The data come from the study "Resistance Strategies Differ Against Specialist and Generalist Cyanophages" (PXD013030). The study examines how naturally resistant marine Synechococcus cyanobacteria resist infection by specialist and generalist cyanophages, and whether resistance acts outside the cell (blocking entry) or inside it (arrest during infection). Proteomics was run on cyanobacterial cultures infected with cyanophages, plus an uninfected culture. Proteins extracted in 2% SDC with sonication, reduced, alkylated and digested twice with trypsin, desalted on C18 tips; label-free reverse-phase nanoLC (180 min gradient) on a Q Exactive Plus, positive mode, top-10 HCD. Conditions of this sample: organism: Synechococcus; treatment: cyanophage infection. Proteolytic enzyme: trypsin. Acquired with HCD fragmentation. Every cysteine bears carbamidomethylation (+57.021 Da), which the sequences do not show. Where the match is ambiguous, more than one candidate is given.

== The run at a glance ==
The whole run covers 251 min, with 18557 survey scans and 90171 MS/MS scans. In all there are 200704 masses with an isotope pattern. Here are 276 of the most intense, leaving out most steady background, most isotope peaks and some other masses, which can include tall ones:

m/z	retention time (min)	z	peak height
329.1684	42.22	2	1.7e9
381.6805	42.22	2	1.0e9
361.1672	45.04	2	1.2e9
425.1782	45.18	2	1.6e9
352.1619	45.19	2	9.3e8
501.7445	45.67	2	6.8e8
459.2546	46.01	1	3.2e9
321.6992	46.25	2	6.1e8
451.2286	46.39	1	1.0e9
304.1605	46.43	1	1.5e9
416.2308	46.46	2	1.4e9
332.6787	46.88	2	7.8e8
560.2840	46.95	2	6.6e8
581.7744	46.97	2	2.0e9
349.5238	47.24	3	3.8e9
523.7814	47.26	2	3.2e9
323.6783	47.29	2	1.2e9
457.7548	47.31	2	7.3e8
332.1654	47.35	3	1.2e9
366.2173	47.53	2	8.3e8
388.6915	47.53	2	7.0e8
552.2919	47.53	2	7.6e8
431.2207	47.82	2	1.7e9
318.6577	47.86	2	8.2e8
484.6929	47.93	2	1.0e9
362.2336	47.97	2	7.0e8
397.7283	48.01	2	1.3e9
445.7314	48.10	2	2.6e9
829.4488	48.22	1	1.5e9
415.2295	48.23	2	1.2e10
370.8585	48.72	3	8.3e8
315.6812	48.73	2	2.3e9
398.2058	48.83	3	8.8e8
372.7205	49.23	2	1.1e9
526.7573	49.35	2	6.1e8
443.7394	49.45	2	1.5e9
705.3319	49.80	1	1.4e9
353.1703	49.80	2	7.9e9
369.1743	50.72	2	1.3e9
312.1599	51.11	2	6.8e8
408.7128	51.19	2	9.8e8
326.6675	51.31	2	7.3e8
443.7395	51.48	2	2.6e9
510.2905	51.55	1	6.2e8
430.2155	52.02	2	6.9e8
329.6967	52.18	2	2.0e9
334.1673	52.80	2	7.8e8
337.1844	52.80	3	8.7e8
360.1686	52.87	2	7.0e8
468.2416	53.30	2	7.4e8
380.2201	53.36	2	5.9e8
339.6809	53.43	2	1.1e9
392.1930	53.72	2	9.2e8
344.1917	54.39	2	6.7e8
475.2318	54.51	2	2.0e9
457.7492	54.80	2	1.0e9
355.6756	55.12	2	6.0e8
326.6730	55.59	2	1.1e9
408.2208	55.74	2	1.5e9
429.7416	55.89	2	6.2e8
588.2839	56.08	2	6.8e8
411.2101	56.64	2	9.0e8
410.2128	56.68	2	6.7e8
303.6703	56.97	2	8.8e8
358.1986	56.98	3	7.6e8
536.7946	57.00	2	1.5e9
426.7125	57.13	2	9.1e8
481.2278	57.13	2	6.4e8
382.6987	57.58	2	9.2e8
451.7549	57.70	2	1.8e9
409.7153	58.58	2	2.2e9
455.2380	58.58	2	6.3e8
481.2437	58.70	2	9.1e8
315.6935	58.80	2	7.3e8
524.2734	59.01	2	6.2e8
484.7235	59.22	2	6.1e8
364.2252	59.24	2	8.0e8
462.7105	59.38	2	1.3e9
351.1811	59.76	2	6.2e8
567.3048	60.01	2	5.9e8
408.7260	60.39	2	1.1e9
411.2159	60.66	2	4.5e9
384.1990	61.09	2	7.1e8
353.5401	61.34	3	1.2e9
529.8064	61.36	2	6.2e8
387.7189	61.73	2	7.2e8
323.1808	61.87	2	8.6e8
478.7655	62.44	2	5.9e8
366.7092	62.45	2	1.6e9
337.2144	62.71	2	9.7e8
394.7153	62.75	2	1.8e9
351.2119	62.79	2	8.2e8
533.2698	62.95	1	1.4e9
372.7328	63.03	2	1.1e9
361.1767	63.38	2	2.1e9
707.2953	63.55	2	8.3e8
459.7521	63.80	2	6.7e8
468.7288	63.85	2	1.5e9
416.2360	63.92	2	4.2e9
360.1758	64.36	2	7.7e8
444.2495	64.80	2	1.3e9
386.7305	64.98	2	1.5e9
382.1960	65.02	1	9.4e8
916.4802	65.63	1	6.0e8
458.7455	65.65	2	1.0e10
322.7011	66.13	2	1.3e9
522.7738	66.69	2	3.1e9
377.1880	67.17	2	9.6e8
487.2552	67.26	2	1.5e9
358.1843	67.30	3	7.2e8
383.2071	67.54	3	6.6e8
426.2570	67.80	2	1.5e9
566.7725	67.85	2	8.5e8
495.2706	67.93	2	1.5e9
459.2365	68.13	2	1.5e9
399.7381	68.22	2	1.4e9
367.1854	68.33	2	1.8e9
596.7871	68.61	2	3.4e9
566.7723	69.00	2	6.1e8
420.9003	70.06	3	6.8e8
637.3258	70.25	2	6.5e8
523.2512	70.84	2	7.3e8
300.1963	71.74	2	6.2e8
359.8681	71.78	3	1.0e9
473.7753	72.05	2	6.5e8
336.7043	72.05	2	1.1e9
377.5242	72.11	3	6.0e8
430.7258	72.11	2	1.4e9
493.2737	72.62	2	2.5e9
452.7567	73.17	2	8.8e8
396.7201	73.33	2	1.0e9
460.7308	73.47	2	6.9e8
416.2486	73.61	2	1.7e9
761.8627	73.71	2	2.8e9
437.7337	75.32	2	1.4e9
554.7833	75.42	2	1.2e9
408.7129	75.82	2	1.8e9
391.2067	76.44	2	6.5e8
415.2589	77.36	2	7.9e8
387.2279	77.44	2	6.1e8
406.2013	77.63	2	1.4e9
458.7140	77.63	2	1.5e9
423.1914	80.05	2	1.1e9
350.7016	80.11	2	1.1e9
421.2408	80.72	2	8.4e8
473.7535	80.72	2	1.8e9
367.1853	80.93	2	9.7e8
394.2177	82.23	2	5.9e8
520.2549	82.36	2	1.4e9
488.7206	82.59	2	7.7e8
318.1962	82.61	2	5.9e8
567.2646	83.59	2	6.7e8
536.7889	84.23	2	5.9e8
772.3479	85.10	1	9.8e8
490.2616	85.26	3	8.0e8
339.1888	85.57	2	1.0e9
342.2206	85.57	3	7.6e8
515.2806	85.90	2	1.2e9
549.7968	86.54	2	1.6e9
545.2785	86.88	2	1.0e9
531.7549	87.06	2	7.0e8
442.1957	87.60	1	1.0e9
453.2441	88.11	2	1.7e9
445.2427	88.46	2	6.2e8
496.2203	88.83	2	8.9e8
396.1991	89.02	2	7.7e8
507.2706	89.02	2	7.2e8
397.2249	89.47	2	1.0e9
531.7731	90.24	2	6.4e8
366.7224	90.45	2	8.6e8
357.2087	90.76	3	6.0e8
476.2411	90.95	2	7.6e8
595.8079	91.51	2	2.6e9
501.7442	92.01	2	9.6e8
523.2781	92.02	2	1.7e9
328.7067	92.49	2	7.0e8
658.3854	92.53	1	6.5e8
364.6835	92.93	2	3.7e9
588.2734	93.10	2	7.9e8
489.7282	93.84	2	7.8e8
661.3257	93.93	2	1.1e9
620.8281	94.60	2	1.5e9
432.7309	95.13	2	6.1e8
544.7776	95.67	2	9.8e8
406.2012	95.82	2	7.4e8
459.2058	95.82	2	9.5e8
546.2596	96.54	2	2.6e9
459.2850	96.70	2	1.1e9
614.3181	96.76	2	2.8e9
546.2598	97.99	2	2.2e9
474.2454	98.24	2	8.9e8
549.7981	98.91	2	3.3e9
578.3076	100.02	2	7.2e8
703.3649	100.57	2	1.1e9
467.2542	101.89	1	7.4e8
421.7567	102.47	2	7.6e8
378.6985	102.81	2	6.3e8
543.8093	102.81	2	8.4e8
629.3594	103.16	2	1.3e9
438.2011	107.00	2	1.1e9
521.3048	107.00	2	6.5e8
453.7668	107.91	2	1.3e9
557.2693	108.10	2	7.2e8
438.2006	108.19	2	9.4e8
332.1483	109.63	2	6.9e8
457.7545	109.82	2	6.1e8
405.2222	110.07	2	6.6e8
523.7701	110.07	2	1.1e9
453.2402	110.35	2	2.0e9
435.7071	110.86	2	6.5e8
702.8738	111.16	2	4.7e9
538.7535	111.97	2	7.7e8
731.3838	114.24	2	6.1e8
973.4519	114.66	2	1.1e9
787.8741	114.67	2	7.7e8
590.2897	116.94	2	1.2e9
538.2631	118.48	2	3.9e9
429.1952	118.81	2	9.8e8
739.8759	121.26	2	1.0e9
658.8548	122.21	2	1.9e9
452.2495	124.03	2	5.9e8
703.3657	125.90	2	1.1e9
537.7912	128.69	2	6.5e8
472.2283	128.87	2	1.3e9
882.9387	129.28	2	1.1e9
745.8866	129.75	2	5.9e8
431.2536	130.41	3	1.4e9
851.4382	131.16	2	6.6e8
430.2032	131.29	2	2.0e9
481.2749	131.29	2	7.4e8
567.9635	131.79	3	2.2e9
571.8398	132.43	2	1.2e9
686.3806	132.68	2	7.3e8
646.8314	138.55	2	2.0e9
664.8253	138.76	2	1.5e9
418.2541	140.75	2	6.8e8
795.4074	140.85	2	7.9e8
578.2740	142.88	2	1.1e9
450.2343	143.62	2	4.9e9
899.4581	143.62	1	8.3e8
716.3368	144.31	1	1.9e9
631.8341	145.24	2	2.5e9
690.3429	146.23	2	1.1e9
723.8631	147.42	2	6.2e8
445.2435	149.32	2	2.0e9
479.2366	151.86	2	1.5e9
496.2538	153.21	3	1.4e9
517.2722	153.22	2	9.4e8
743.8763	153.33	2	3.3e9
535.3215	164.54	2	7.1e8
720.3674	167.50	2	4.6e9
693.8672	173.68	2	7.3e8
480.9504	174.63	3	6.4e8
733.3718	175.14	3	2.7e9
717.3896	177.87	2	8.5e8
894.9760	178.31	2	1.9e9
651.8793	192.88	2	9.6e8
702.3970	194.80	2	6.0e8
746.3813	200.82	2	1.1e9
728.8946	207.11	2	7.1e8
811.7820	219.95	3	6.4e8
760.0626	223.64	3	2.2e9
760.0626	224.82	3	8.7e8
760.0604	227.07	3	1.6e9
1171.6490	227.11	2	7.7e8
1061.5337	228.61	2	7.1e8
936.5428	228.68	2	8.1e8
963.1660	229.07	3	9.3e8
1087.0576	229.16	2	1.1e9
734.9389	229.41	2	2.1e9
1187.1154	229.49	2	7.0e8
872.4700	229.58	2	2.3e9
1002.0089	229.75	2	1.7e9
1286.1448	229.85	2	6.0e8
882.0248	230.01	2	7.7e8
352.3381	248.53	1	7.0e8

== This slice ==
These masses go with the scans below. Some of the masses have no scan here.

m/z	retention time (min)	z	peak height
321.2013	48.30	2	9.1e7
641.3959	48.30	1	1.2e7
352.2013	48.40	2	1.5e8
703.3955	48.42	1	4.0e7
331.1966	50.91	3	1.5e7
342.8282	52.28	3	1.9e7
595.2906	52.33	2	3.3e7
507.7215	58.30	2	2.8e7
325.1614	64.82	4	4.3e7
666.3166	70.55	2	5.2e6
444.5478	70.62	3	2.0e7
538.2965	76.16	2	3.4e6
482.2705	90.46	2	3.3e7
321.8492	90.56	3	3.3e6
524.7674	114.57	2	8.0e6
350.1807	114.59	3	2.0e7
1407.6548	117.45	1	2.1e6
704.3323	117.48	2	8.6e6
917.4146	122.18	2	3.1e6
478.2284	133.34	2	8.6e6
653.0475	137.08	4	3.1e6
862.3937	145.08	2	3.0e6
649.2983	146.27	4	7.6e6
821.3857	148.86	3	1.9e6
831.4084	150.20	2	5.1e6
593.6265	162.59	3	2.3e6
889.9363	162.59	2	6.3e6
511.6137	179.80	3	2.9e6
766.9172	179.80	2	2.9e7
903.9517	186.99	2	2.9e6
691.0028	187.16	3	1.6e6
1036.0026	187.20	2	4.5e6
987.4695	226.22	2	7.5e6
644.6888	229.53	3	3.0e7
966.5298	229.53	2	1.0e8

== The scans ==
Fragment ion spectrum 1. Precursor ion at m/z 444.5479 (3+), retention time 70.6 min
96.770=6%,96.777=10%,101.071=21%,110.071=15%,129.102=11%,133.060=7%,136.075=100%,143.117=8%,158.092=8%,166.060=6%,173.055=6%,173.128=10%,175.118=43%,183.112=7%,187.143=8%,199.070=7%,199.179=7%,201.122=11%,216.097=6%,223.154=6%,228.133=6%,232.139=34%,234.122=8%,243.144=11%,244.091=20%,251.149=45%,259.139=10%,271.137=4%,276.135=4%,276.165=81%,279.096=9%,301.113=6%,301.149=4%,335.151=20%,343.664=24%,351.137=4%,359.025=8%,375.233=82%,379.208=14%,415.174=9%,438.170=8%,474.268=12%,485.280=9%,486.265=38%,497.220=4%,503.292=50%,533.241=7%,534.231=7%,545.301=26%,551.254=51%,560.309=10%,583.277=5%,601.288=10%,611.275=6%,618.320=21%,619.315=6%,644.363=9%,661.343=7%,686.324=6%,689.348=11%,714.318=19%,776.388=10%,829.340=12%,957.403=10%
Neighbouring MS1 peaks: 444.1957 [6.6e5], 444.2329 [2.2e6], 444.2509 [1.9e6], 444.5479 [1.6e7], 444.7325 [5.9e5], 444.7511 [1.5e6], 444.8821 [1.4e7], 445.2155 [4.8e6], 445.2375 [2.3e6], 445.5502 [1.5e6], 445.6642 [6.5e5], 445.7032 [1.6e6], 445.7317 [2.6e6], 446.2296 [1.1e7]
Assigned peaks: 175.118 is y1, 276.165 is y2, 375.233 is y3, 503.292 is y4, 618.320 is y5, 251.149 is b2, 379.208 is b3, 551.254 is b5, 714.318 is b6, 829.340 is b7, 415.174 is b7++, 957.403 is b8, 158.092 is y1-NH3, 259.139 is y2-NH3, 485.280 is y4-H2O, 486.265 is y4-NH3, 243.144 is y4-H2O++, 601.288 is y5-NH3, 301.149 is y5-NH3++, 533.241 is b5-H2O, 534.231 is b5-NH3, 223.154 is a2, 686.324 is a6, 173.055 is internal-GD, 173.128 is internal-VT-CO, 183.112 is internal-VT-H2O, 201.122 is internal-VT, 216.097 is internal-DQ-CO, 228.133 is internal-QV, 244.091 is internal-DQ, 279.096 is internal-DY, 301.113 is internal-QGD, 438.170 is internal-HQGD, 101.071 is imm(Q), 110.071 is imm(H), 136.075 is imm(Y)
Peptide matches:
- LHQGDYDQVTR [99%]

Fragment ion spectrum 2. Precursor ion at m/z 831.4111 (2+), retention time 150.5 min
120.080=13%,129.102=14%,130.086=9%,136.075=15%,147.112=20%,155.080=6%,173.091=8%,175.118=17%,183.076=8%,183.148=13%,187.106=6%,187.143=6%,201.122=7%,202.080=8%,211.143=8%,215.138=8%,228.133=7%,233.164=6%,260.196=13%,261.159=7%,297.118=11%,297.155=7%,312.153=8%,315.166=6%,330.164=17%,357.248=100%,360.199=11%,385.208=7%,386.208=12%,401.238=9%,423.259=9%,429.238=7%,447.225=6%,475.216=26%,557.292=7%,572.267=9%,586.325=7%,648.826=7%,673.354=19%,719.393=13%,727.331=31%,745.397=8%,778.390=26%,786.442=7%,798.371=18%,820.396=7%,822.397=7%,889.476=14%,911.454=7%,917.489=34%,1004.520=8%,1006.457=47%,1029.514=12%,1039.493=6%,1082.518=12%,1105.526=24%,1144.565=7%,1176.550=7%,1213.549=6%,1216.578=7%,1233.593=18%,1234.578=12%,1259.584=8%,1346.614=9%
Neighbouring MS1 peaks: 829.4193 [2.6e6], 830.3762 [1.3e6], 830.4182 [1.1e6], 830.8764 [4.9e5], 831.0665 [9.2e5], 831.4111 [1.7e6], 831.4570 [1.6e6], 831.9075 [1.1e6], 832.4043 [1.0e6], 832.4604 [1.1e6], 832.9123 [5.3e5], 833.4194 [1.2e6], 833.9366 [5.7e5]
Assigned peaks: none
Peptide matches: no confident match

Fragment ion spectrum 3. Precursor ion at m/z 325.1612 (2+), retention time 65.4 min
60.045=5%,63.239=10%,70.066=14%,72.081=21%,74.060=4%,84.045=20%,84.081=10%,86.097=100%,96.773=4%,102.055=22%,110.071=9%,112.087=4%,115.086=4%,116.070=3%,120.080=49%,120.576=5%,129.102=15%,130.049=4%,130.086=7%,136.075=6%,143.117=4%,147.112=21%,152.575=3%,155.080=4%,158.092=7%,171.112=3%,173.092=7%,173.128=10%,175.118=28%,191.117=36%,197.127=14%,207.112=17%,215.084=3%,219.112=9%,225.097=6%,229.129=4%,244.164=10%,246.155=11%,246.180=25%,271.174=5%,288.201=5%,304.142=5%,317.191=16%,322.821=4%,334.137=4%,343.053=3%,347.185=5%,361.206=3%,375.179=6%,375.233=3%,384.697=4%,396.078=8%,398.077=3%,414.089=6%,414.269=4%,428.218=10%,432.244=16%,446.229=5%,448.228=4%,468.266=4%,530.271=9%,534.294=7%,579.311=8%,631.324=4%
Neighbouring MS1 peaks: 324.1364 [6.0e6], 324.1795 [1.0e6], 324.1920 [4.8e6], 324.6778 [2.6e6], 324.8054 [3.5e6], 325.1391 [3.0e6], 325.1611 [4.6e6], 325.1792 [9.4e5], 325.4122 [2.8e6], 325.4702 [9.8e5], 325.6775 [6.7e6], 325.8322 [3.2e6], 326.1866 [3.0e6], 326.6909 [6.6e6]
Assigned peaks: none
Peptide matches: not identified

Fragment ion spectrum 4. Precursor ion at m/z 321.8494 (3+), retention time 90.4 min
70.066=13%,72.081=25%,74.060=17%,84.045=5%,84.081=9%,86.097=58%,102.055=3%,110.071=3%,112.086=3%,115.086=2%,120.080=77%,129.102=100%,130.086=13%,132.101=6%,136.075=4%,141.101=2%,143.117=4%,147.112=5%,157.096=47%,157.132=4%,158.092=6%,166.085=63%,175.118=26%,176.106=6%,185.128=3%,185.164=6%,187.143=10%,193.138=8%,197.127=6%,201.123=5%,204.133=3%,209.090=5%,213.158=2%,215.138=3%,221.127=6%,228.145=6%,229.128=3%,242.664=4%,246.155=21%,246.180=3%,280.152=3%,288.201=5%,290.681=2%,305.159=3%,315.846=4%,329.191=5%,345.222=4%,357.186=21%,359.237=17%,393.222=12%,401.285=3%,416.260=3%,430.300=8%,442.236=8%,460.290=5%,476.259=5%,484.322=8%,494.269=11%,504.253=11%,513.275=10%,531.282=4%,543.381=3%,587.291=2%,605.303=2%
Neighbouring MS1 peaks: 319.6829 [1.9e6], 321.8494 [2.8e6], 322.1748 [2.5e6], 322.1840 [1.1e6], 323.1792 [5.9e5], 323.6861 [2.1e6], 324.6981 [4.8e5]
Assigned peaks: 175.118 is y1, 246.155 is y2, 359.237 is y3, 460.290 is y4, 228.145 is b2, 357.186 is b3, 504.253 is b4, 605.303 is b5, 158.092 is y1-NH3, 229.128 is y2-NH3, 587.291 is b5-H2O, 329.191 is a3, 476.259 is a4, 315.846 is parent-H2O+++, 74.060 is imm(T), 84.045 is imm(E-H2O), 86.097 is imm(L/I), 102.055 is imm(E), 112.086 is imm(R-NH3), 120.080 is imm(F)
Peptide matches:
- RAEFTLAR [99%]

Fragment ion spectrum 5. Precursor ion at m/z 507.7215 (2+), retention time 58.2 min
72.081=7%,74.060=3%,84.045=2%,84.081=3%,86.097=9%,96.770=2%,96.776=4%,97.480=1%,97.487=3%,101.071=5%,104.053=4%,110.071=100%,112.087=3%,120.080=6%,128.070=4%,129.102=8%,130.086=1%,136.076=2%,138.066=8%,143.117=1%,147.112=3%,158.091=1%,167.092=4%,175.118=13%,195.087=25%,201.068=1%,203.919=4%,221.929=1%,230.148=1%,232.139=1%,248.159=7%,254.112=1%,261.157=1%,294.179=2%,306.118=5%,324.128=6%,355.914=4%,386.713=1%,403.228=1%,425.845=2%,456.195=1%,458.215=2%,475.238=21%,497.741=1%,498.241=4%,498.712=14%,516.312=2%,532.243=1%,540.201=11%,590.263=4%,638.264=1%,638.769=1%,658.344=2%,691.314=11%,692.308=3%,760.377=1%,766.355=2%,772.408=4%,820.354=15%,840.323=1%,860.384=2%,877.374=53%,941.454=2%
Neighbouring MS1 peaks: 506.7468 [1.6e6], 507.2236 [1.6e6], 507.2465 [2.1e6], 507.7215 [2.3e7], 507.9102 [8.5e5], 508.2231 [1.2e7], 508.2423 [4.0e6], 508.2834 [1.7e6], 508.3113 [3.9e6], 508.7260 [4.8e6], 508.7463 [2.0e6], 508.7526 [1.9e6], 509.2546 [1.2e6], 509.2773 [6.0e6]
Assigned peaks: 175.118 is y1, 475.238 is y3, 590.263 is y4, 691.314 is y5, 820.354 is y6, 877.374 is y7, 195.087 is b2, 324.128 is b3, 540.201 is b5, 840.323 is b7, 158.091 is y1-NH3, 458.215 is y3-NH3, 306.118 is b3-H2O, 167.092 is a2, 498.712 is parent-H2O++, 74.060 is imm(T), 84.045 is imm(E-H2O), 110.071 is imm(H), 112.087 is imm(R-NH3)
Peptide matches:
- HGETDWNR [99%]

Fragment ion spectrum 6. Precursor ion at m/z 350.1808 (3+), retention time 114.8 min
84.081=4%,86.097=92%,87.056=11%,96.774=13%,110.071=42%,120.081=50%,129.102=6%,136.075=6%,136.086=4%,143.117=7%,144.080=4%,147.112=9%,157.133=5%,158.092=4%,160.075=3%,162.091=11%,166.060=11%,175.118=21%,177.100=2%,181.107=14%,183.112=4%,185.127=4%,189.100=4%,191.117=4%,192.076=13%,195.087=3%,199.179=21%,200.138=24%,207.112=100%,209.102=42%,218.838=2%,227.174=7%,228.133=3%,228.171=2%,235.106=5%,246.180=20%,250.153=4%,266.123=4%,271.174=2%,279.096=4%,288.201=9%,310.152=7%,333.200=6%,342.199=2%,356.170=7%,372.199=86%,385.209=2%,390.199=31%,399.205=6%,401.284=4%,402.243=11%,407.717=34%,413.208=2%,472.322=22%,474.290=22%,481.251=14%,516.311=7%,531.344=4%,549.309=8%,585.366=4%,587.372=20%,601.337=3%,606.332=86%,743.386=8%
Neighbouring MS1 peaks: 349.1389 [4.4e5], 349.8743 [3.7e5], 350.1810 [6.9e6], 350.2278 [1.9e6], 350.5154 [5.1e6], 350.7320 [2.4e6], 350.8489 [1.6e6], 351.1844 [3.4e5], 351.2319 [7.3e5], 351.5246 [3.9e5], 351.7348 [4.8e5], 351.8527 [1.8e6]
Assigned peaks: 175.118 is y1, 288.201 is y2, 402.243 is y3, 549.309 is y4, 606.332 is y5, 743.386 is y6, 372.199 is y6++, 407.717 is y7++, 481.251 is y8++, 235.106 is b2, 158.092 is y1-NH3, 271.174 is y2-NH3, 399.205 is y7-NH3++, 207.112 is a2, 181.107 is internal-AH-CO, 195.087 is internal-HG, 200.138 is internal-NI-CO, 209.102 is internal-AH, 228.133 is internal-NI, 266.123 is internal-AHG, 356.170 is internal-FAH, 86.097 is imm(L/I), 87.056 is imm(N), 110.071 is imm(H), 120.081 is imm(F)
Peptide matches:
- SFAHGFNIR [99%]

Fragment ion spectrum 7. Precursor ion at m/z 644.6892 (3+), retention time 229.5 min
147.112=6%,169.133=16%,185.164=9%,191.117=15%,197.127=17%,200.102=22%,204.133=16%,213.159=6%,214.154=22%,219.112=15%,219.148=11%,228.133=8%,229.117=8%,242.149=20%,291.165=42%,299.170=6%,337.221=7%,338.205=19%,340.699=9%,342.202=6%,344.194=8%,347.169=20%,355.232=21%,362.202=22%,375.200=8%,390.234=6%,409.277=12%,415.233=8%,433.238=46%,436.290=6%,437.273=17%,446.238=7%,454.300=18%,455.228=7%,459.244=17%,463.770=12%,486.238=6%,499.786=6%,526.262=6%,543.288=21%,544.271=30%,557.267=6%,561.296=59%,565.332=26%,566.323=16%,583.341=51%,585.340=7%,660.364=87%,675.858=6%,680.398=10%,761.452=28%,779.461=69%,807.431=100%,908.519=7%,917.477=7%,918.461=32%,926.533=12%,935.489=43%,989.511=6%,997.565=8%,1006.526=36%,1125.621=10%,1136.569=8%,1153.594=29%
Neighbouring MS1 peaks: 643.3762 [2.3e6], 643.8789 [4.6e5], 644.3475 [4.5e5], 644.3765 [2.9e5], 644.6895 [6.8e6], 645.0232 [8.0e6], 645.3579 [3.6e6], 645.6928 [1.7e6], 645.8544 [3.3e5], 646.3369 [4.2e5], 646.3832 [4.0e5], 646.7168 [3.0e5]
Assigned peaks: 147.112 is y1, 204.133 is y2, 291.165 is y3, 362.202 is y4, 433.238 is y5, 561.296 is y6, 660.364 is y7, 807.431 is y8, 935.489 is y9, 1006.526 is y10, 1153.594 is y11, 242.149 is b2, 355.232 is b3, 454.300 is b4, 583.341 is b5, 680.398 is b6, 779.461 is b7, 926.533 is b8, 997.565 is b9, 1125.621 is b10, 344.194 is y4-H2O, 543.288 is y6-H2O, 544.271 is y6-NH3, 917.477 is y9-H2O, 918.461 is y9-NH3, 459.244 is y9-H2O++, 1136.569 is y11-NH3, 337.221 is b3-H2O, 338.205 is b3-NH3, 436.290 is b4-H2O, 437.273 is b4-NH3, 565.332 is b5-H2O, 761.452 is b7-H2O, 908.519 is b8-H2O, 214.154 is a2, 169.133 is internal-PV-CO, 185.164 is internal-LV-CO, 191.117 is internal-FA-CO, 197.127 is internal-PV, 200.102 is internal-AQ, 213.159 is internal-LV, 219.112 is internal-FA, 228.133 is internal-VQ, 229.117 is internal-VE, 299.170 is internal-VQA, 342.202 is internal-LVE, 347.169 is internal-FAQ, 375.200 is internal-QFV, 415.233 is internal-PVFA, 446.238 is internal-VFAQ
Peptide matches:
- QILVEPVFAQFVQAASGK [99%]

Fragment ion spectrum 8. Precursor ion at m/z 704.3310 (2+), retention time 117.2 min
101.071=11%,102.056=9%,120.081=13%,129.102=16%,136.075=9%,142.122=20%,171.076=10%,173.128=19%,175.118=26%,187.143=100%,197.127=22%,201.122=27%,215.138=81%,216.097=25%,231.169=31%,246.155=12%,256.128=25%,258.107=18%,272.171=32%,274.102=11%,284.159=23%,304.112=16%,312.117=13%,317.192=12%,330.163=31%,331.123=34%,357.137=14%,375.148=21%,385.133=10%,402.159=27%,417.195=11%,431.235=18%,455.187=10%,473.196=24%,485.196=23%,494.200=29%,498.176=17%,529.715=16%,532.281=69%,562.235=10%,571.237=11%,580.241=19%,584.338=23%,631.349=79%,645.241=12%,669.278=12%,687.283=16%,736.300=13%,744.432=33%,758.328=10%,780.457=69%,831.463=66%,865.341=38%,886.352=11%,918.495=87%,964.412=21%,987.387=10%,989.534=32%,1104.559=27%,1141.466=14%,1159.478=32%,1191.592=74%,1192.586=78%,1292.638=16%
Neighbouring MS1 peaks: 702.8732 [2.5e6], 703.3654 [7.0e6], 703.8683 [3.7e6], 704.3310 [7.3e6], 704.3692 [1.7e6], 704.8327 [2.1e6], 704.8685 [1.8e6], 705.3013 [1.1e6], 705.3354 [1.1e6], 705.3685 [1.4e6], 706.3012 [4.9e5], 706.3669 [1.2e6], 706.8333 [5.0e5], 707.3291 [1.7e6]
Assigned peaks: 231.169 is y2, 216.097 is b2, 331.123 is b3, 402.159 is b4, 473.196 is b5, 645.241 is b7, 385.133 is b4-NH3, 455.187 is b5-H2O, 886.352 is b10-H2O, 987.387 is b11-H2O, 1159.478 is b13-H2O
Peptide matches:
- TNDAAGDGTTTATVL [90%]

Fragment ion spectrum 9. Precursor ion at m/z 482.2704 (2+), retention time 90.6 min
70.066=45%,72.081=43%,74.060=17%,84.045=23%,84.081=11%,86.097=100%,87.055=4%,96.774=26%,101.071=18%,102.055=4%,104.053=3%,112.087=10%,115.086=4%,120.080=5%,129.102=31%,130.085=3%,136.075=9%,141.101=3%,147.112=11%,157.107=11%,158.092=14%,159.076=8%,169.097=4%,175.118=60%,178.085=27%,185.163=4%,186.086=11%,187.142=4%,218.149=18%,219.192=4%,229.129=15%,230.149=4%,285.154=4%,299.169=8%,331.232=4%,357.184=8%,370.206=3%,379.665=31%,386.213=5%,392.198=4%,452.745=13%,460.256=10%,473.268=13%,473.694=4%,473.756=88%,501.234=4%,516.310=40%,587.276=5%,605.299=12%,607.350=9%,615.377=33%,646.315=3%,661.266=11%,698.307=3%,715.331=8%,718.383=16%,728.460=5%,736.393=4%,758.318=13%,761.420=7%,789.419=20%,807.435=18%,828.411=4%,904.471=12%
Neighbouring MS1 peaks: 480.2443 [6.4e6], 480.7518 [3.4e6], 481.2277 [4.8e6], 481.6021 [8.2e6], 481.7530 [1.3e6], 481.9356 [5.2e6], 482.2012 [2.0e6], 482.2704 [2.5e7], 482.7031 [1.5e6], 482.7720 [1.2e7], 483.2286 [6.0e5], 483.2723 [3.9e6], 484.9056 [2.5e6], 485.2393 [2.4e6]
The same neutral mass as scan 4, at another charge and at about the same time. Shared peaks include scan 4's b3, b5 and y1.
Assigned peaks: 175.118 is y1, 607.350 is y5, 736.393 is y6, 807.435 is y7, 357.184 is b3, 605.299 is b5, 718.383 is b6, 789.419 is b7, 157.107 is y1-H2O, 158.092 is y1-NH3, 229.129 is y2-NH3, 386.213 is b7-H2O++, 761.420 is a7, 473.268 is parent-H2O++, 473.756 is parent-NH3++, 74.060 is imm(T), 84.045 is imm(E-H2O), 86.097 is imm(L/I), 102.055 is imm(E), 112.087 is imm(R-NH3), 120.080 is imm(F)
Peptide matches:
- RAEFTLAR [99%]

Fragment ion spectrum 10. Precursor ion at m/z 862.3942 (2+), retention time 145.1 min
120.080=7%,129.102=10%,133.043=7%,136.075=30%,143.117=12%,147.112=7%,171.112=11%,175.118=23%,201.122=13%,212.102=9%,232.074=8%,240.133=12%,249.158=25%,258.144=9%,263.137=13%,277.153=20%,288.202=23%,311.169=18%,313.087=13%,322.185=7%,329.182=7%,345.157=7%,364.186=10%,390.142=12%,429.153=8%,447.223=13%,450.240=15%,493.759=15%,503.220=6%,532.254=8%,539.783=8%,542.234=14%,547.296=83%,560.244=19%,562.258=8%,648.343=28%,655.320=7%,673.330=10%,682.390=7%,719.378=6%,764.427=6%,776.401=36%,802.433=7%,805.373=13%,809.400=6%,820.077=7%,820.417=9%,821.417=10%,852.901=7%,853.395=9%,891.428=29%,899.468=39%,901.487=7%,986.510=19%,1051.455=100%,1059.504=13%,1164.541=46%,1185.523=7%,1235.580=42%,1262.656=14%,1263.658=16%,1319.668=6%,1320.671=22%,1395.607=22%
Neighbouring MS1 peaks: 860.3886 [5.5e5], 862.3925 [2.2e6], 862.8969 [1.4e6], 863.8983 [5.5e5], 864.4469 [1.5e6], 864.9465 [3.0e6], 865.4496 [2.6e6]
Assigned peaks: 175.118 is y1, 322.185 is y2, 450.240 is y3, 547.296 is y4, 648.343 is y5, 719.378 is y6, 776.401 is y7, 891.428 is y8, 1051.455 is y9, 1164.541 is y10, 1235.580 is y11, 1395.607 is y12, 171.112 is b2, 258.144 is b3, 329.182 is b4, 560.244 is b6, 673.330 is b7, 240.133 is b3-H2O, 311.169 is b4-H2O, 542.234 is b6-H2O, 655.320 is b7-H2O, 143.117 is a2, 532.254 is a6, 853.395 is parent-H2O++, 201.122 is internal-IS, 232.074 is internal-AC, 345.157 is internal-CAI, 390.142 is internal-SACA, 120.080 is imm(F), 133.043 is imm(C(cam))
Peptide matches:
- GISACAICDGATPQFR [99%]

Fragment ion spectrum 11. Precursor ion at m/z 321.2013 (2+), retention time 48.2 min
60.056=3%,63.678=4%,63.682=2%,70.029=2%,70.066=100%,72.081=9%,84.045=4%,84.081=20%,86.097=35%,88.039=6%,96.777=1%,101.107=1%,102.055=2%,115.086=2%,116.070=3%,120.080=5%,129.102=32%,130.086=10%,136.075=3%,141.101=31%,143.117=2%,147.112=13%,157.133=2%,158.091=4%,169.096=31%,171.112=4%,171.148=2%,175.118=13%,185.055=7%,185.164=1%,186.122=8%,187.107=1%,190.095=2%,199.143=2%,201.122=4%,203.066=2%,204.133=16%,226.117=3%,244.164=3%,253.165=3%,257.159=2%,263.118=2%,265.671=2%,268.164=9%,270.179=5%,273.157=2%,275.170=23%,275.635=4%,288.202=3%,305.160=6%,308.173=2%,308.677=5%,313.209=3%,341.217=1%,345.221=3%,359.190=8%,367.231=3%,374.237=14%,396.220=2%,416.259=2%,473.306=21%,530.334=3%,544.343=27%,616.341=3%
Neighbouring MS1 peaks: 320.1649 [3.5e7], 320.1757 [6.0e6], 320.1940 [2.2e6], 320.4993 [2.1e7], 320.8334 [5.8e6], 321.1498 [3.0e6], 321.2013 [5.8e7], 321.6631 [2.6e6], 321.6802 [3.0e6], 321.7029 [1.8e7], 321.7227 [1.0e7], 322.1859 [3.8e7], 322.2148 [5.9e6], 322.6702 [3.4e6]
Assigned peaks: 147.112 is y1, 204.133 is y2, 275.170 is y3, 374.237 is y4, 473.306 is y5, 544.343 is y6, 169.096 is b2, 268.164 is b3, 367.231 is b4, 129.102 is y1-H2O, 130.086 is y1-NH3, 186.122 is y2-H2O, 187.107 is y2-NH3, 257.159 is y3-H2O, 141.101 is a2, 143.117 is internal-AV-CO, 171.112 is internal-AV, 171.148 is internal-VV-CO, 199.143 is internal-VV, 270.179 is internal-AVV, 341.217 is internal-AVVA, 70.066 is imm(P), 72.081 is imm(V), 84.081 is imm(K-NH3), 101.107 is imm(K)
Peptide matches:
- PAVVAGK [99%]

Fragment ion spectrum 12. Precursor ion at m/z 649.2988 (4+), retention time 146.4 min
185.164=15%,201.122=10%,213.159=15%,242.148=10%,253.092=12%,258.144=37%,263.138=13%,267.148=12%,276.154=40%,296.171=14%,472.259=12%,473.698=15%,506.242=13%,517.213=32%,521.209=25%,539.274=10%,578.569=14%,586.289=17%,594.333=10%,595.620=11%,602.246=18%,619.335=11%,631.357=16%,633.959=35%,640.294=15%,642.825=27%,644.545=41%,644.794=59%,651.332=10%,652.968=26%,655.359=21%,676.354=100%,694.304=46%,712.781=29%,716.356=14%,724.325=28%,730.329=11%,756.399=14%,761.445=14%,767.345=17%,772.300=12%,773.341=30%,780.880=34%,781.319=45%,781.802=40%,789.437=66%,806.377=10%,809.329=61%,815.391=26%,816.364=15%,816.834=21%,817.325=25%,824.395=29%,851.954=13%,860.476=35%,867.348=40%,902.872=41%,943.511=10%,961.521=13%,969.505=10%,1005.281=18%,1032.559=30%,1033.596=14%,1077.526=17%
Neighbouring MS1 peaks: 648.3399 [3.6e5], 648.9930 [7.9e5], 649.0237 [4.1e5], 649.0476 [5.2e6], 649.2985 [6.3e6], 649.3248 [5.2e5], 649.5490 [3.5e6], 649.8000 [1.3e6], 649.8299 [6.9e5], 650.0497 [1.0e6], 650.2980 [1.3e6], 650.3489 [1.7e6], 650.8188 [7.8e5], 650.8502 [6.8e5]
Assigned peaks: 276.154 is y2, 506.242 is y4, 694.304 is y6, 809.329 is y7, 473.698 is y8++, 517.213 is y9++, 712.781 is y12++, 781.319 is y13++, 521.209 is y13+++, 816.834 is y14++, 867.348 is y15++, 578.569 is y15+++, 902.872 is y16++, 602.246 is y16+++, 619.335 is b4, 676.354 is b5, 789.437 is b6, 860.476 is b7, 961.521 is b8, 1032.559 is b9, 642.825 is b11++, 716.356 is b12++, 780.880 is b13++, 824.395 is b14++, 595.620 is b15+++, 633.959 is b16+++, 652.968 is b17+++, 730.329 is b19+++, 773.341 is b20+++, 816.364 is b21+++, 258.144 is y2-H2O, 772.300 is y13-H2O++, 943.511 is b8-H2O, 472.259 is b8-H2O++, 815.391 is b14-H2O++, 761.445 is a6, 644.545 is parent-H2O++++, 644.794 is parent-NH3++++, 242.148 is internal-GIA, 253.092 is internal-HD
Peptide matches:
- RIWYGIATAHDFESHDGMTEEK at M+1 [99%]

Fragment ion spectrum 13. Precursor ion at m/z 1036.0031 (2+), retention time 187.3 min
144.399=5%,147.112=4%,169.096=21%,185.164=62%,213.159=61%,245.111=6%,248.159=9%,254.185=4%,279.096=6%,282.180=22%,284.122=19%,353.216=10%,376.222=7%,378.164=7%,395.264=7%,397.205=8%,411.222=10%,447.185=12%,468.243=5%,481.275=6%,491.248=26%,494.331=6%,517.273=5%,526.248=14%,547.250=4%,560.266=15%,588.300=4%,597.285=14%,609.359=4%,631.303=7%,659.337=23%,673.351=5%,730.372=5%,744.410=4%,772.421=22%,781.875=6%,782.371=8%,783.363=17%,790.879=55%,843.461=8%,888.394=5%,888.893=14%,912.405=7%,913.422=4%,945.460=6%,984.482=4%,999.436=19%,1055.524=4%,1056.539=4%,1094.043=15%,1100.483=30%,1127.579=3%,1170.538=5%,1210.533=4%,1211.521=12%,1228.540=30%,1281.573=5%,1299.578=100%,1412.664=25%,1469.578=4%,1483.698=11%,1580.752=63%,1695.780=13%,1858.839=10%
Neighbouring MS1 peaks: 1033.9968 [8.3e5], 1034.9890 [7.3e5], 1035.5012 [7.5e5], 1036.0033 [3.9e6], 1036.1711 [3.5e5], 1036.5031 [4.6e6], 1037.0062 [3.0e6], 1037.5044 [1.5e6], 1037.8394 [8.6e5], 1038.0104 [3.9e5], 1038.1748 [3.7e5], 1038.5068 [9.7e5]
Assigned peaks: 147.112 is y1, 248.159 is y2, 411.222 is y3, 526.248 is y4, 597.285 is y5, 783.363 is y6, 912.405 is y7, 999.436 is y8, 1100.483 is y9, 1228.540 is y10, 1299.578 is y11, 1412.664 is y12, 1483.698 is y13, 1580.752 is y14, 790.879 is y14++, 1695.780 is y15, 1858.839 is y16, 213.159 is b2, 376.222 is b3, 491.248 is b4, 588.300 is b5, 659.337 is b6, 772.421 is b7, 843.461 is b8, 1210.533 is y10-H2O, 1211.521 is y10-NH3, 1281.573 is y11-H2O, 781.875 is y14-H2O++, 782.371 is y14-NH3++, 185.164 is a2, 169.096 is internal-PA, 279.096 is internal-YD, 282.180 is internal-PAI, 284.122 is internal-DPA, 353.216 is internal-PAIA, 378.164 is internal-VYD, 397.205 is internal-DPAI, 447.185 is internal-YDPA, 481.275 is internal-PAIAQ
Peptide matches:
- LVYDPAIAQTSEWADYTK [99%]

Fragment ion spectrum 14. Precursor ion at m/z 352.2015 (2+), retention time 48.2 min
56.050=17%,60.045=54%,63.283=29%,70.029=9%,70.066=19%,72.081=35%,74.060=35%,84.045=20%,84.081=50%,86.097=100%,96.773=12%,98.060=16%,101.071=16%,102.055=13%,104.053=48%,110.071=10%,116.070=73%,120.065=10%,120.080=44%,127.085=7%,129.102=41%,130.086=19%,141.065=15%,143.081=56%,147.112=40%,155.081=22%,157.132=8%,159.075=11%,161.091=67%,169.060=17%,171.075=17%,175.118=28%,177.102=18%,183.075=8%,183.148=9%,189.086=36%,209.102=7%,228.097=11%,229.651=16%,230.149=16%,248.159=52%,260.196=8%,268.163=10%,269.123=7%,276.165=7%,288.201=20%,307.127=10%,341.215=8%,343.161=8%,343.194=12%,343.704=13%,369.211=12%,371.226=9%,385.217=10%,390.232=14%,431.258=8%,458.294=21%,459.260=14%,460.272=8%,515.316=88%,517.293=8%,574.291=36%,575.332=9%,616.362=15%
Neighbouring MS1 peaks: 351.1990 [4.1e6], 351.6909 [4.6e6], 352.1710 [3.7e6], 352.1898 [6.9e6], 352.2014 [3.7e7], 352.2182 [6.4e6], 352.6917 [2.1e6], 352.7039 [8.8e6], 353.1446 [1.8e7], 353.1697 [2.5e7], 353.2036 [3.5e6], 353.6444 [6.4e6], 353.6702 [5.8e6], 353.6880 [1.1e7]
Assigned peaks: 147.112 is y1, 248.159 is y2, 458.294 is y4, 229.651 is y4++, 515.316 is y5, 616.362 is y6, 189.086 is b2, 343.161 is b4, 129.102 is y1-H2O, 130.086 is y1-NH3, 230.149 is y2-H2O, 171.075 is b2-H2O, 228.097 is b3-H2O, 60.045 is a1, 161.091 is a2, 343.194 is parent-H2O++, 268.163 is internal-GPI, 369.211 is internal-TGPI, 70.066 is imm(P), 74.060 is imm(T), 84.081 is imm(K-NH3), 86.097 is imm(L/I)
Peptide matches:
- STGPITK [99%]

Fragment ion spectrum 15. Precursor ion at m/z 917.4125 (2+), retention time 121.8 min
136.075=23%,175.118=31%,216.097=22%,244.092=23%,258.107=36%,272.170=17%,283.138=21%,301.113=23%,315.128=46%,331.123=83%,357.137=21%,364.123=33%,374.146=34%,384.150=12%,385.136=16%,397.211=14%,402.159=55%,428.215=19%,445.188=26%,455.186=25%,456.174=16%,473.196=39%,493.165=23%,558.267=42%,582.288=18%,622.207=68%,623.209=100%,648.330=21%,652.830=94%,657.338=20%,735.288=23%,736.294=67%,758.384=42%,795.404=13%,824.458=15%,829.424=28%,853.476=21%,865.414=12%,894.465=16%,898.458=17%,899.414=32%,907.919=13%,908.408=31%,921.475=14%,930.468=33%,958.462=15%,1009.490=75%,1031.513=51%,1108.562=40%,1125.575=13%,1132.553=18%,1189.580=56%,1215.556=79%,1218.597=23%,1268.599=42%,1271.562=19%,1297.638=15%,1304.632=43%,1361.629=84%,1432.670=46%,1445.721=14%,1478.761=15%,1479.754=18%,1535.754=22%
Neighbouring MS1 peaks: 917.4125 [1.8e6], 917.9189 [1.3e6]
Relative to scan 8, the neutral mass is about 426.16 Da heavier. The peaks in common include that scan's b2, b3, b4 and b5. Moved by the same mass: scan 8's y2 to 657.338 (y6 here).
Assigned peaks: 374.146 is y3, 445.188 is y4, 558.267 is y5, 657.338 is y6, 758.384 is y7, 829.424 is y8, 930.468 is y9, 1031.513 is y10, 1132.553 is y11, 1189.580 is y12, 1361.629 is y14, 1432.670 is y15, 216.097 is b2, 331.123 is b3, 402.159 is b4, 473.196 is b5, 1297.638 is y14-CH4SO, 384.150 is b4-H2O, 385.136 is b4-NH3, 455.186 is b5-H2O, 456.174 is b5-NH3, 908.408 is parent-H2O++, 244.092 is internal-AGD, 258.107 is internal-DAA, 301.113 is internal-NDA, 315.128 is internal-DAAG
Peptide matches:
- TNDAAGDGTTTATVLAHAM(+15.99) [95%]

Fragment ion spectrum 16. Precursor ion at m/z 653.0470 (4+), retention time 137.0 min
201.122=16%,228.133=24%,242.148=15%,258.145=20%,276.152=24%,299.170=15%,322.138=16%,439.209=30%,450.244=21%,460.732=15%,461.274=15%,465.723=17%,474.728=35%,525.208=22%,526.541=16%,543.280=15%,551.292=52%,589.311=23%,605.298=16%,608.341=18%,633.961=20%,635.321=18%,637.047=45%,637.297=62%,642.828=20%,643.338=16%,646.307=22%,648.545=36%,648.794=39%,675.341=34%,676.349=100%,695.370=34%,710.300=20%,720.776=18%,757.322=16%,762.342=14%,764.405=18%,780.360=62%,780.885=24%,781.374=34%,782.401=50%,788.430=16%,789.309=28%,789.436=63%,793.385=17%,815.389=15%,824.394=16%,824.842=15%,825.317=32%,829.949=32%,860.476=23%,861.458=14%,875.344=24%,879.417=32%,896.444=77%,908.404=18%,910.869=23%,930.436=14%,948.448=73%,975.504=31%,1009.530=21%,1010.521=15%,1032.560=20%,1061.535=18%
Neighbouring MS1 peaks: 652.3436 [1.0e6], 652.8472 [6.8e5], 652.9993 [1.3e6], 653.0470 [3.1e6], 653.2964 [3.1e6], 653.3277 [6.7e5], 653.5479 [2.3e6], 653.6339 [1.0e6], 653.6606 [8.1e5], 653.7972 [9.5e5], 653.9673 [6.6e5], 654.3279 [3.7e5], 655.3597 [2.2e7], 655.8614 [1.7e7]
Assigned peaks: 276.152 is y2, 710.300 is y6, 825.317 is y7, 525.208 is y9++, 720.776 is y12++, 789.309 is y13++, 526.541 is y13+++, 824.842 is y14++, 875.344 is y15++, 910.869 is y16++, 676.349 is b5, 789.436 is b6, 860.476 is b7, 1032.560 is b9, 642.828 is b11++, 780.885 is b13++, 824.394 is b14++, 633.961 is b16+++, 258.145 is y2-H2O, 815.389 is b14-H2O++, 637.047 is parent-CH4SO++++, 648.545 is parent-H2O++++, 648.794 is parent-NH3++++, 242.148 is internal-GIA, 637.297 is parent-CH4SO++++ isotope
Peptide matches:
- RIWYGIATAHDFESHDGM(+15.99)TEEK [99%]

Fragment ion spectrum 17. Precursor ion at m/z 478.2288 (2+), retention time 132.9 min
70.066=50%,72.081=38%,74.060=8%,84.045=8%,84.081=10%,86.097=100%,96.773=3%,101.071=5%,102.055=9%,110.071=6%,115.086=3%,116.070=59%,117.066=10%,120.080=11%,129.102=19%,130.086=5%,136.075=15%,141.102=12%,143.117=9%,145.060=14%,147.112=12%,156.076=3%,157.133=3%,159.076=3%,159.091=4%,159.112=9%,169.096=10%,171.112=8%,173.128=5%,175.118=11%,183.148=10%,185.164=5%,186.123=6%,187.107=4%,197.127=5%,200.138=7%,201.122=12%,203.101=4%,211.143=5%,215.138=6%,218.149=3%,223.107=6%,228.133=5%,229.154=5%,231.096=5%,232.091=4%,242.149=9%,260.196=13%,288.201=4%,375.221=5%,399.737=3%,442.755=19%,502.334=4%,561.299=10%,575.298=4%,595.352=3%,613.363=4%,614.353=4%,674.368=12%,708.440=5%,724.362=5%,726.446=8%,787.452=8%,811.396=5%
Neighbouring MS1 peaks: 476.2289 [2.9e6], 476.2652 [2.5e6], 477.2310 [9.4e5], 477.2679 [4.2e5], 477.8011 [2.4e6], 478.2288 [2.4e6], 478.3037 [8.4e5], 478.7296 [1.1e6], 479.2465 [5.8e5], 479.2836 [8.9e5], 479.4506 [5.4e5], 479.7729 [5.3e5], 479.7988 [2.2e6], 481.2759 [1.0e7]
Assigned peaks: 147.112 is y1, 260.196 is y2, 375.221 is y3, 561.299 is y4, 724.362 is y5, 811.396 is y6, 145.060 is b2, 232.091 is b3, 129.102 is y1-H2O, 130.086 is y1-NH3, 117.066 is a2, 84.081 is imm(K-NH3), 86.097 is imm(L/I), 136.075 is imm(Y), 159.091 is imm(W)
Peptide matches:
- SGSYWDLK [99%]

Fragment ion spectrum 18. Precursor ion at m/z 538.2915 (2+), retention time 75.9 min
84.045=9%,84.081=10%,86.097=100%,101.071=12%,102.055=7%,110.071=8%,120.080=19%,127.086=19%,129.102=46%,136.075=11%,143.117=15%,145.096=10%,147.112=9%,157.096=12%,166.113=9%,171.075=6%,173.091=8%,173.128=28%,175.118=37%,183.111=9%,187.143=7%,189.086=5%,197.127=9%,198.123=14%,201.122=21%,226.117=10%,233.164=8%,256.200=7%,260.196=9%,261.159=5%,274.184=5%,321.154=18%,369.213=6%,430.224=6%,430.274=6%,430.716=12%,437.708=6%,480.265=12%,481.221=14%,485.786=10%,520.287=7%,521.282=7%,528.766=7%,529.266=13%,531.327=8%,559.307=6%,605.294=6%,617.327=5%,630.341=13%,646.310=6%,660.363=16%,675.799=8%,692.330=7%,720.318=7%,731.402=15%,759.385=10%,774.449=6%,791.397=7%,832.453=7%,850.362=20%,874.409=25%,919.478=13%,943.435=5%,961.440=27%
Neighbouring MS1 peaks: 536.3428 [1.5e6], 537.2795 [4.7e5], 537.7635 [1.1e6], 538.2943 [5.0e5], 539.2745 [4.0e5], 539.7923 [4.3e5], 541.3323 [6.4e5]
Assigned peaks: 175.118 is y1, 274.184 is y2, 430.274 is y4, 531.327 is y5, 660.363 is y6, 731.402 is y7, 832.453 is y8, 919.478 is y9, 157.096 is b2, 646.310 is b7, 226.117 is b3-H2O, 129.102 is a2, 84.045 is imm(E-H2O), 102.055 is imm(E)
Peptide matches:
- GVSTAETGVVR [99%]

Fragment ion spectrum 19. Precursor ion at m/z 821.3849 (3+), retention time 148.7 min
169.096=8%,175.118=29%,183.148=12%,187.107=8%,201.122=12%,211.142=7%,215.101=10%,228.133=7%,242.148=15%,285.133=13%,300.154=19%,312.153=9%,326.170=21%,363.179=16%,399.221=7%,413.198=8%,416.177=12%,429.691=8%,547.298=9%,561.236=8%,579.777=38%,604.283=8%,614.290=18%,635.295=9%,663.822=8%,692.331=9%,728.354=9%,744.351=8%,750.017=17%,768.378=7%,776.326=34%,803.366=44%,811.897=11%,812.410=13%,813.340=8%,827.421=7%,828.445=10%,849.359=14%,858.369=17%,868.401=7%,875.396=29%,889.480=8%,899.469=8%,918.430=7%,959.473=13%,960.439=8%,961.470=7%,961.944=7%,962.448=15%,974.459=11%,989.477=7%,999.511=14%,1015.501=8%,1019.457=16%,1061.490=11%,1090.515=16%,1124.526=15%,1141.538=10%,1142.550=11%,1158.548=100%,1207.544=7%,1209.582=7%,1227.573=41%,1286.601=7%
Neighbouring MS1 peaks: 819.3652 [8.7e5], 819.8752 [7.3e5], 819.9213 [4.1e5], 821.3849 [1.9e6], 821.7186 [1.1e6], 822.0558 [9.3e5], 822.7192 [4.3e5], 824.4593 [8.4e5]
Assigned peaks: 175.118 is y1, 604.283 is y4, 776.326 is y6, 875.396 is y7, 974.459 is y8, 1061.490 is y9, 1158.548 is y10, 579.777 is y10++, 1286.601 is y11, 918.430 is y16++, 961.944 is y17++, 1019.457 is y18++, 1124.526 is y20++, 750.017 is y20+++, 215.101 is b2, 312.153 is b3, 858.369 is y7-NH3, 429.691 is y7-NH3++, 635.295 is y11-NH3++, 187.107 is a2, 183.148 is internal-PL-CO, 211.142 is internal-PL, 242.148 is internal-LQ, 326.170 is internal-DPL, 413.198 is internal-PLDS, 962.448 is y17++ isotope
Peptide matches:
- VDPLDSTSTM(+15.99)LQPSVVGDEHYR [99%]

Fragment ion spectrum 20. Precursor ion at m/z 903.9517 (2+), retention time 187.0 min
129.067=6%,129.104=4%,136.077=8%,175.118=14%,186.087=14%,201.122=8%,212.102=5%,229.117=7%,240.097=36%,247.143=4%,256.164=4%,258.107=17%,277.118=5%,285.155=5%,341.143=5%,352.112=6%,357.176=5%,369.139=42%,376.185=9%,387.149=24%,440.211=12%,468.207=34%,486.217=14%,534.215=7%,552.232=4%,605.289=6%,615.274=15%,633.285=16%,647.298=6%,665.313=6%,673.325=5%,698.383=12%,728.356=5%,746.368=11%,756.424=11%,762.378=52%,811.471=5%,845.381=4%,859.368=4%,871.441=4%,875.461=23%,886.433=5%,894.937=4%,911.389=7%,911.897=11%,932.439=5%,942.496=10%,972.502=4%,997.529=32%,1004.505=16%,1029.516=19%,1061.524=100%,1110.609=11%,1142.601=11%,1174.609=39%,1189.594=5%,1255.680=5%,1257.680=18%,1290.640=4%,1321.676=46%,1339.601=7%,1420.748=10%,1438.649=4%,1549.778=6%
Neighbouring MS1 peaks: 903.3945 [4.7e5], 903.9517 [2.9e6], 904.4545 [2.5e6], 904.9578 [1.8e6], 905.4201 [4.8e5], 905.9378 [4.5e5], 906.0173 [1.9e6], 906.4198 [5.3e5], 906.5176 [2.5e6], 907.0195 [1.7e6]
Assigned peaks: 175.118 is y1, 762.378 is y6, 875.461 is y7, 1004.505 is y8, 1061.524 is y9, 1174.609 is y10, 1321.676 is y11, 1420.748 is y12, 1549.778 is y13, 258.107 is b2, 387.149 is b3, 486.217 is b4, 633.285 is b5, 746.368 is b6, 932.439 is b8, 698.383 is y6-CH4SO, 997.529 is y9-CH4SO, 1110.609 is y10-CH4SO, 1257.680 is y11-CH4SO, 240.097 is b2-H2O, 369.139 is b3-H2O, 468.207 is b4-H2O, 615.274 is b5-H2O, 728.356 is b6-H2O, 605.289 is a5, 894.937 is parent-H2O++, 201.122 is internal-EV-CO, 229.117 is internal-EV, 247.143 is internal-VF, 357.176 is internal-QEV, 376.185 is internal-EVF
Peptide matches:
- EQEVFIGELPLM(+15.99)TER [99%]

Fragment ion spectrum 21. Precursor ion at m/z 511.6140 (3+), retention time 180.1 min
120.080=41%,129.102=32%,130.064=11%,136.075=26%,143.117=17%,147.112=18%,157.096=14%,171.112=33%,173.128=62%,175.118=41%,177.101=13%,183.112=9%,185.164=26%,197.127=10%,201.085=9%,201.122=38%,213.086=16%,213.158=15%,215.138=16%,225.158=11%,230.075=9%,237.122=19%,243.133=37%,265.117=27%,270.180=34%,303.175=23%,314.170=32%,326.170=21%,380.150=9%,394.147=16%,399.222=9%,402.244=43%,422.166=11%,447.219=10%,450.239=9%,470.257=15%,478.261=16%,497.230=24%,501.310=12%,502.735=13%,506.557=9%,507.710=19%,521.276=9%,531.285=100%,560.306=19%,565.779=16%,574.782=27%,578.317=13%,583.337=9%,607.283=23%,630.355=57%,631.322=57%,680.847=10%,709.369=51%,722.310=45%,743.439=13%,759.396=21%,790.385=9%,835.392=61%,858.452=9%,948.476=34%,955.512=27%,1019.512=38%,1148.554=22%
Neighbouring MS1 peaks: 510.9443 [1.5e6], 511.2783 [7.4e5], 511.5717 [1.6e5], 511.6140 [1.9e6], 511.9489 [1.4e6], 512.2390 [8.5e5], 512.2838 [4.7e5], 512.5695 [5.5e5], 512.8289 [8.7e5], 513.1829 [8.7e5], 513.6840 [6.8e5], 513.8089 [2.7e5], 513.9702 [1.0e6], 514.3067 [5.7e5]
Assigned peaks: 175.118 is y1, 303.175 is y2, 402.244 is y3, 531.285 is y4, 630.355 is y5, 743.439 is y6, 858.452 is y7, 955.512 is y8, 478.261 is y8++, 201.122 is b2, 578.317 is b5, 790.385 is b7, 183.112 is b2-H2O, 447.219 is b4-H2O, 560.306 is b5-H2O, 173.128 is a2, 326.170 is internal-LPD, 136.075 is imm(Y)
Peptide matches:
- TVTYLPDLVEVQR [99%]

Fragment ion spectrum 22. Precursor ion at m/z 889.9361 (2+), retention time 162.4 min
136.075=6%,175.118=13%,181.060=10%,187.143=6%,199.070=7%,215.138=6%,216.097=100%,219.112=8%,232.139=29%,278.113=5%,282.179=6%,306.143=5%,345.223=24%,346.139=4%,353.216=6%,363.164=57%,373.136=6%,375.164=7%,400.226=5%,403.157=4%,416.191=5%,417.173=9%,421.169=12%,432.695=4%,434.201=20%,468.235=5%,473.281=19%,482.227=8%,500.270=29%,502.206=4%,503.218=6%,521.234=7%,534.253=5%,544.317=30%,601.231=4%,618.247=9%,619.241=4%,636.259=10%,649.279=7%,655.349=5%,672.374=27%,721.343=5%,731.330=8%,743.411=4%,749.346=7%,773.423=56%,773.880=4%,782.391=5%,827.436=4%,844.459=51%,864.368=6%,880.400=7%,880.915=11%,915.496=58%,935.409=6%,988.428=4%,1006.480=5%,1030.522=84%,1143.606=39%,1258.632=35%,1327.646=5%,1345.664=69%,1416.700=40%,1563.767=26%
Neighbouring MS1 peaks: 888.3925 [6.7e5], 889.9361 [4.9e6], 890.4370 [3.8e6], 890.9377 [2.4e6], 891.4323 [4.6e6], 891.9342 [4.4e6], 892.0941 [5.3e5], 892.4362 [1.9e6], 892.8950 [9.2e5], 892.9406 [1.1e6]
Assigned peaks: 175.118 is y1, 232.139 is y2, 345.223 is y3, 473.281 is y4, 544.317 is y5, 672.374 is y6, 773.423 is y7, 844.459 is y8, 915.496 is y9, 1030.522 is y10, 1143.606 is y11, 1258.632 is y12, 1345.664 is y13, 1416.700 is y14, 1563.767 is y15, 782.391 is y15++, 216.097 is b2, 363.164 is b3, 434.201 is b4, 521.234 is b5, 636.259 is b6, 749.346 is b7, 864.368 is b8, 935.409 is b9, 655.349 is y6-NH3, 827.436 is y8-NH3, 1327.646 is y13-H2O, 773.880 is y15-NH3++, 199.070 is b2-NH3, 346.139 is b3-NH3, 416.191 is b4-H2O, 417.173 is b4-NH3, 503.218 is b5-H2O, 618.247 is b6-H2O, 731.330 is b7-H2O, 988.428 is b10-H2O, 219.112 is internal-FA, 306.143 is internal-FAS, 421.169 is internal-FASD
Peptide matches:
- SQFASDLDAATQAQLGR [99%]

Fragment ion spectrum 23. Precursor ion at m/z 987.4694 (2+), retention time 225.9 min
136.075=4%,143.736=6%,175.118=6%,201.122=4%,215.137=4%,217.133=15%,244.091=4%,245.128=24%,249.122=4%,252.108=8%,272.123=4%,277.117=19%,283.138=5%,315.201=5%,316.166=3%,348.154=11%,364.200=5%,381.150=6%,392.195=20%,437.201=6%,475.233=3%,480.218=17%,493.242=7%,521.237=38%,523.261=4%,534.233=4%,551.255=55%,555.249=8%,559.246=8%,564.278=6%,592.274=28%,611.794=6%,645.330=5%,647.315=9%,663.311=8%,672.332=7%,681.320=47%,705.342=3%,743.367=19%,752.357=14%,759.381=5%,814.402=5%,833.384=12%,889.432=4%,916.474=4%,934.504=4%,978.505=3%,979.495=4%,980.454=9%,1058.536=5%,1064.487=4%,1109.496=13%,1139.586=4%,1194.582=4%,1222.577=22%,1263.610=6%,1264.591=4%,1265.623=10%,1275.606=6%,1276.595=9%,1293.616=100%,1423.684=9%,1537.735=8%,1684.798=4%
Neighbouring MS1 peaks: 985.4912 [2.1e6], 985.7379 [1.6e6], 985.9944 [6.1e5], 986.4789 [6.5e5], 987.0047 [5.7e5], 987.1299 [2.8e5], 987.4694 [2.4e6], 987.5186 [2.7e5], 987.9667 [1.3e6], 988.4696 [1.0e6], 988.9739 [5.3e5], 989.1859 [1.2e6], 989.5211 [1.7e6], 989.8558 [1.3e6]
Assigned peaks: 437.201 is y4, 681.320 is y6, 752.357 is y7, 1423.684 is y13, 252.108 is b2, 381.150 is b3, 480.218 is b4, 551.255 is b5, 833.384 is b8, 980.454 is b9, 1109.496 is b10, 555.249 is b10++, 1222.577 is b11, 611.794 is b11++, 1293.616 is b12, 647.315 is b12++, 1537.735 is b14, 1684.798 is b15, 272.123 is y3-H2O, 663.311 is y6-H2O, 534.233 is b5-NH3, 1275.606 is b12-H2O, 1276.595 is b12-NH3, 523.261 is a5, 1194.582 is a11, 1265.623 is a12, 217.133 is internal-PF-CO, 244.091 is internal-NE, 245.128 is internal-PF, 249.122 is internal-FE-CO, 277.117 is internal-FE, 283.138 is internal-PGQ, 316.166 is internal-APF, 348.154 is internal-FEA, 392.195 is internal-PFF, 521.237 is internal-PFFE, 559.246 is internal-PGQFE, 592.274 is internal-PFFEA, 672.332 is internal-PGQFEI
Peptide matches:
- HNEVAPGQFEIAPFFEAA [99%]

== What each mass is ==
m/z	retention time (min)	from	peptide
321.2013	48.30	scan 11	PAVVAGK
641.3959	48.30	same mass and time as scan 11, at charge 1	PAVVAGK
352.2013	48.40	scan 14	STGPITK
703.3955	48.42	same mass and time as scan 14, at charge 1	STGPITK
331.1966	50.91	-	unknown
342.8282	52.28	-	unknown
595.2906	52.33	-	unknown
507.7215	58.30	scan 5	HGETDWNR
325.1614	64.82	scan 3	unknown
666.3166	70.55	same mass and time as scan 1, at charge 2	LHQGDYDQVTR
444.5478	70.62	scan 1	LHQGDYDQVTR
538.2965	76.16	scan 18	GVSTAETGVVR
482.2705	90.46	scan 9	RAEFTLAR
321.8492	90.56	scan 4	RAEFTLAR
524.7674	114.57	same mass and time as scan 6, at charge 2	SFAHGFNIR
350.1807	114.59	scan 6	SFAHGFNIR
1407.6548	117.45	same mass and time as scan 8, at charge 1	TNDAAGDGTTTATVL
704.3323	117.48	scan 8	TNDAAGDGTTTATVL
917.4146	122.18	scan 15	TNDAAGDGTTTATVLAHAM(+15.99)
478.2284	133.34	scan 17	SGSYWDLK
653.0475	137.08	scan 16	RIWYGIATAHDFESHDGM(+15.99)TEEK
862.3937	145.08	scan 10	GISACAICDGATPQFR
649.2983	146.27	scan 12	RIWYGIATAHDFESHDGMTEEK at M+1
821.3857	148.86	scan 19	VDPLDSTSTM(+15.99)LQPSVVGDEHYR
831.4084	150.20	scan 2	unknown
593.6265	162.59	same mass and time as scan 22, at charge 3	SQFASDLDAATQAQLGR
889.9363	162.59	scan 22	SQFASDLDAATQAQLGR
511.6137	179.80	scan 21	TVTYLPDLVEVQR
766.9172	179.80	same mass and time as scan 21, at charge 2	TVTYLPDLVEVQR
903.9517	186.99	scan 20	EQEVFIGELPLM(+15.99)TER
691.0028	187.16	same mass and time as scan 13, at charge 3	LVYDPAIAQTSEWADYTK
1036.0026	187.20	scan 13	LVYDPAIAQTSEWADYTK
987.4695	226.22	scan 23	HNEVAPGQFEIAPFFEAA
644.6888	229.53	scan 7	QILVEPVFAQFVQAASGK
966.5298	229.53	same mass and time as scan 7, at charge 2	QILVEPVFAQFVQAASGK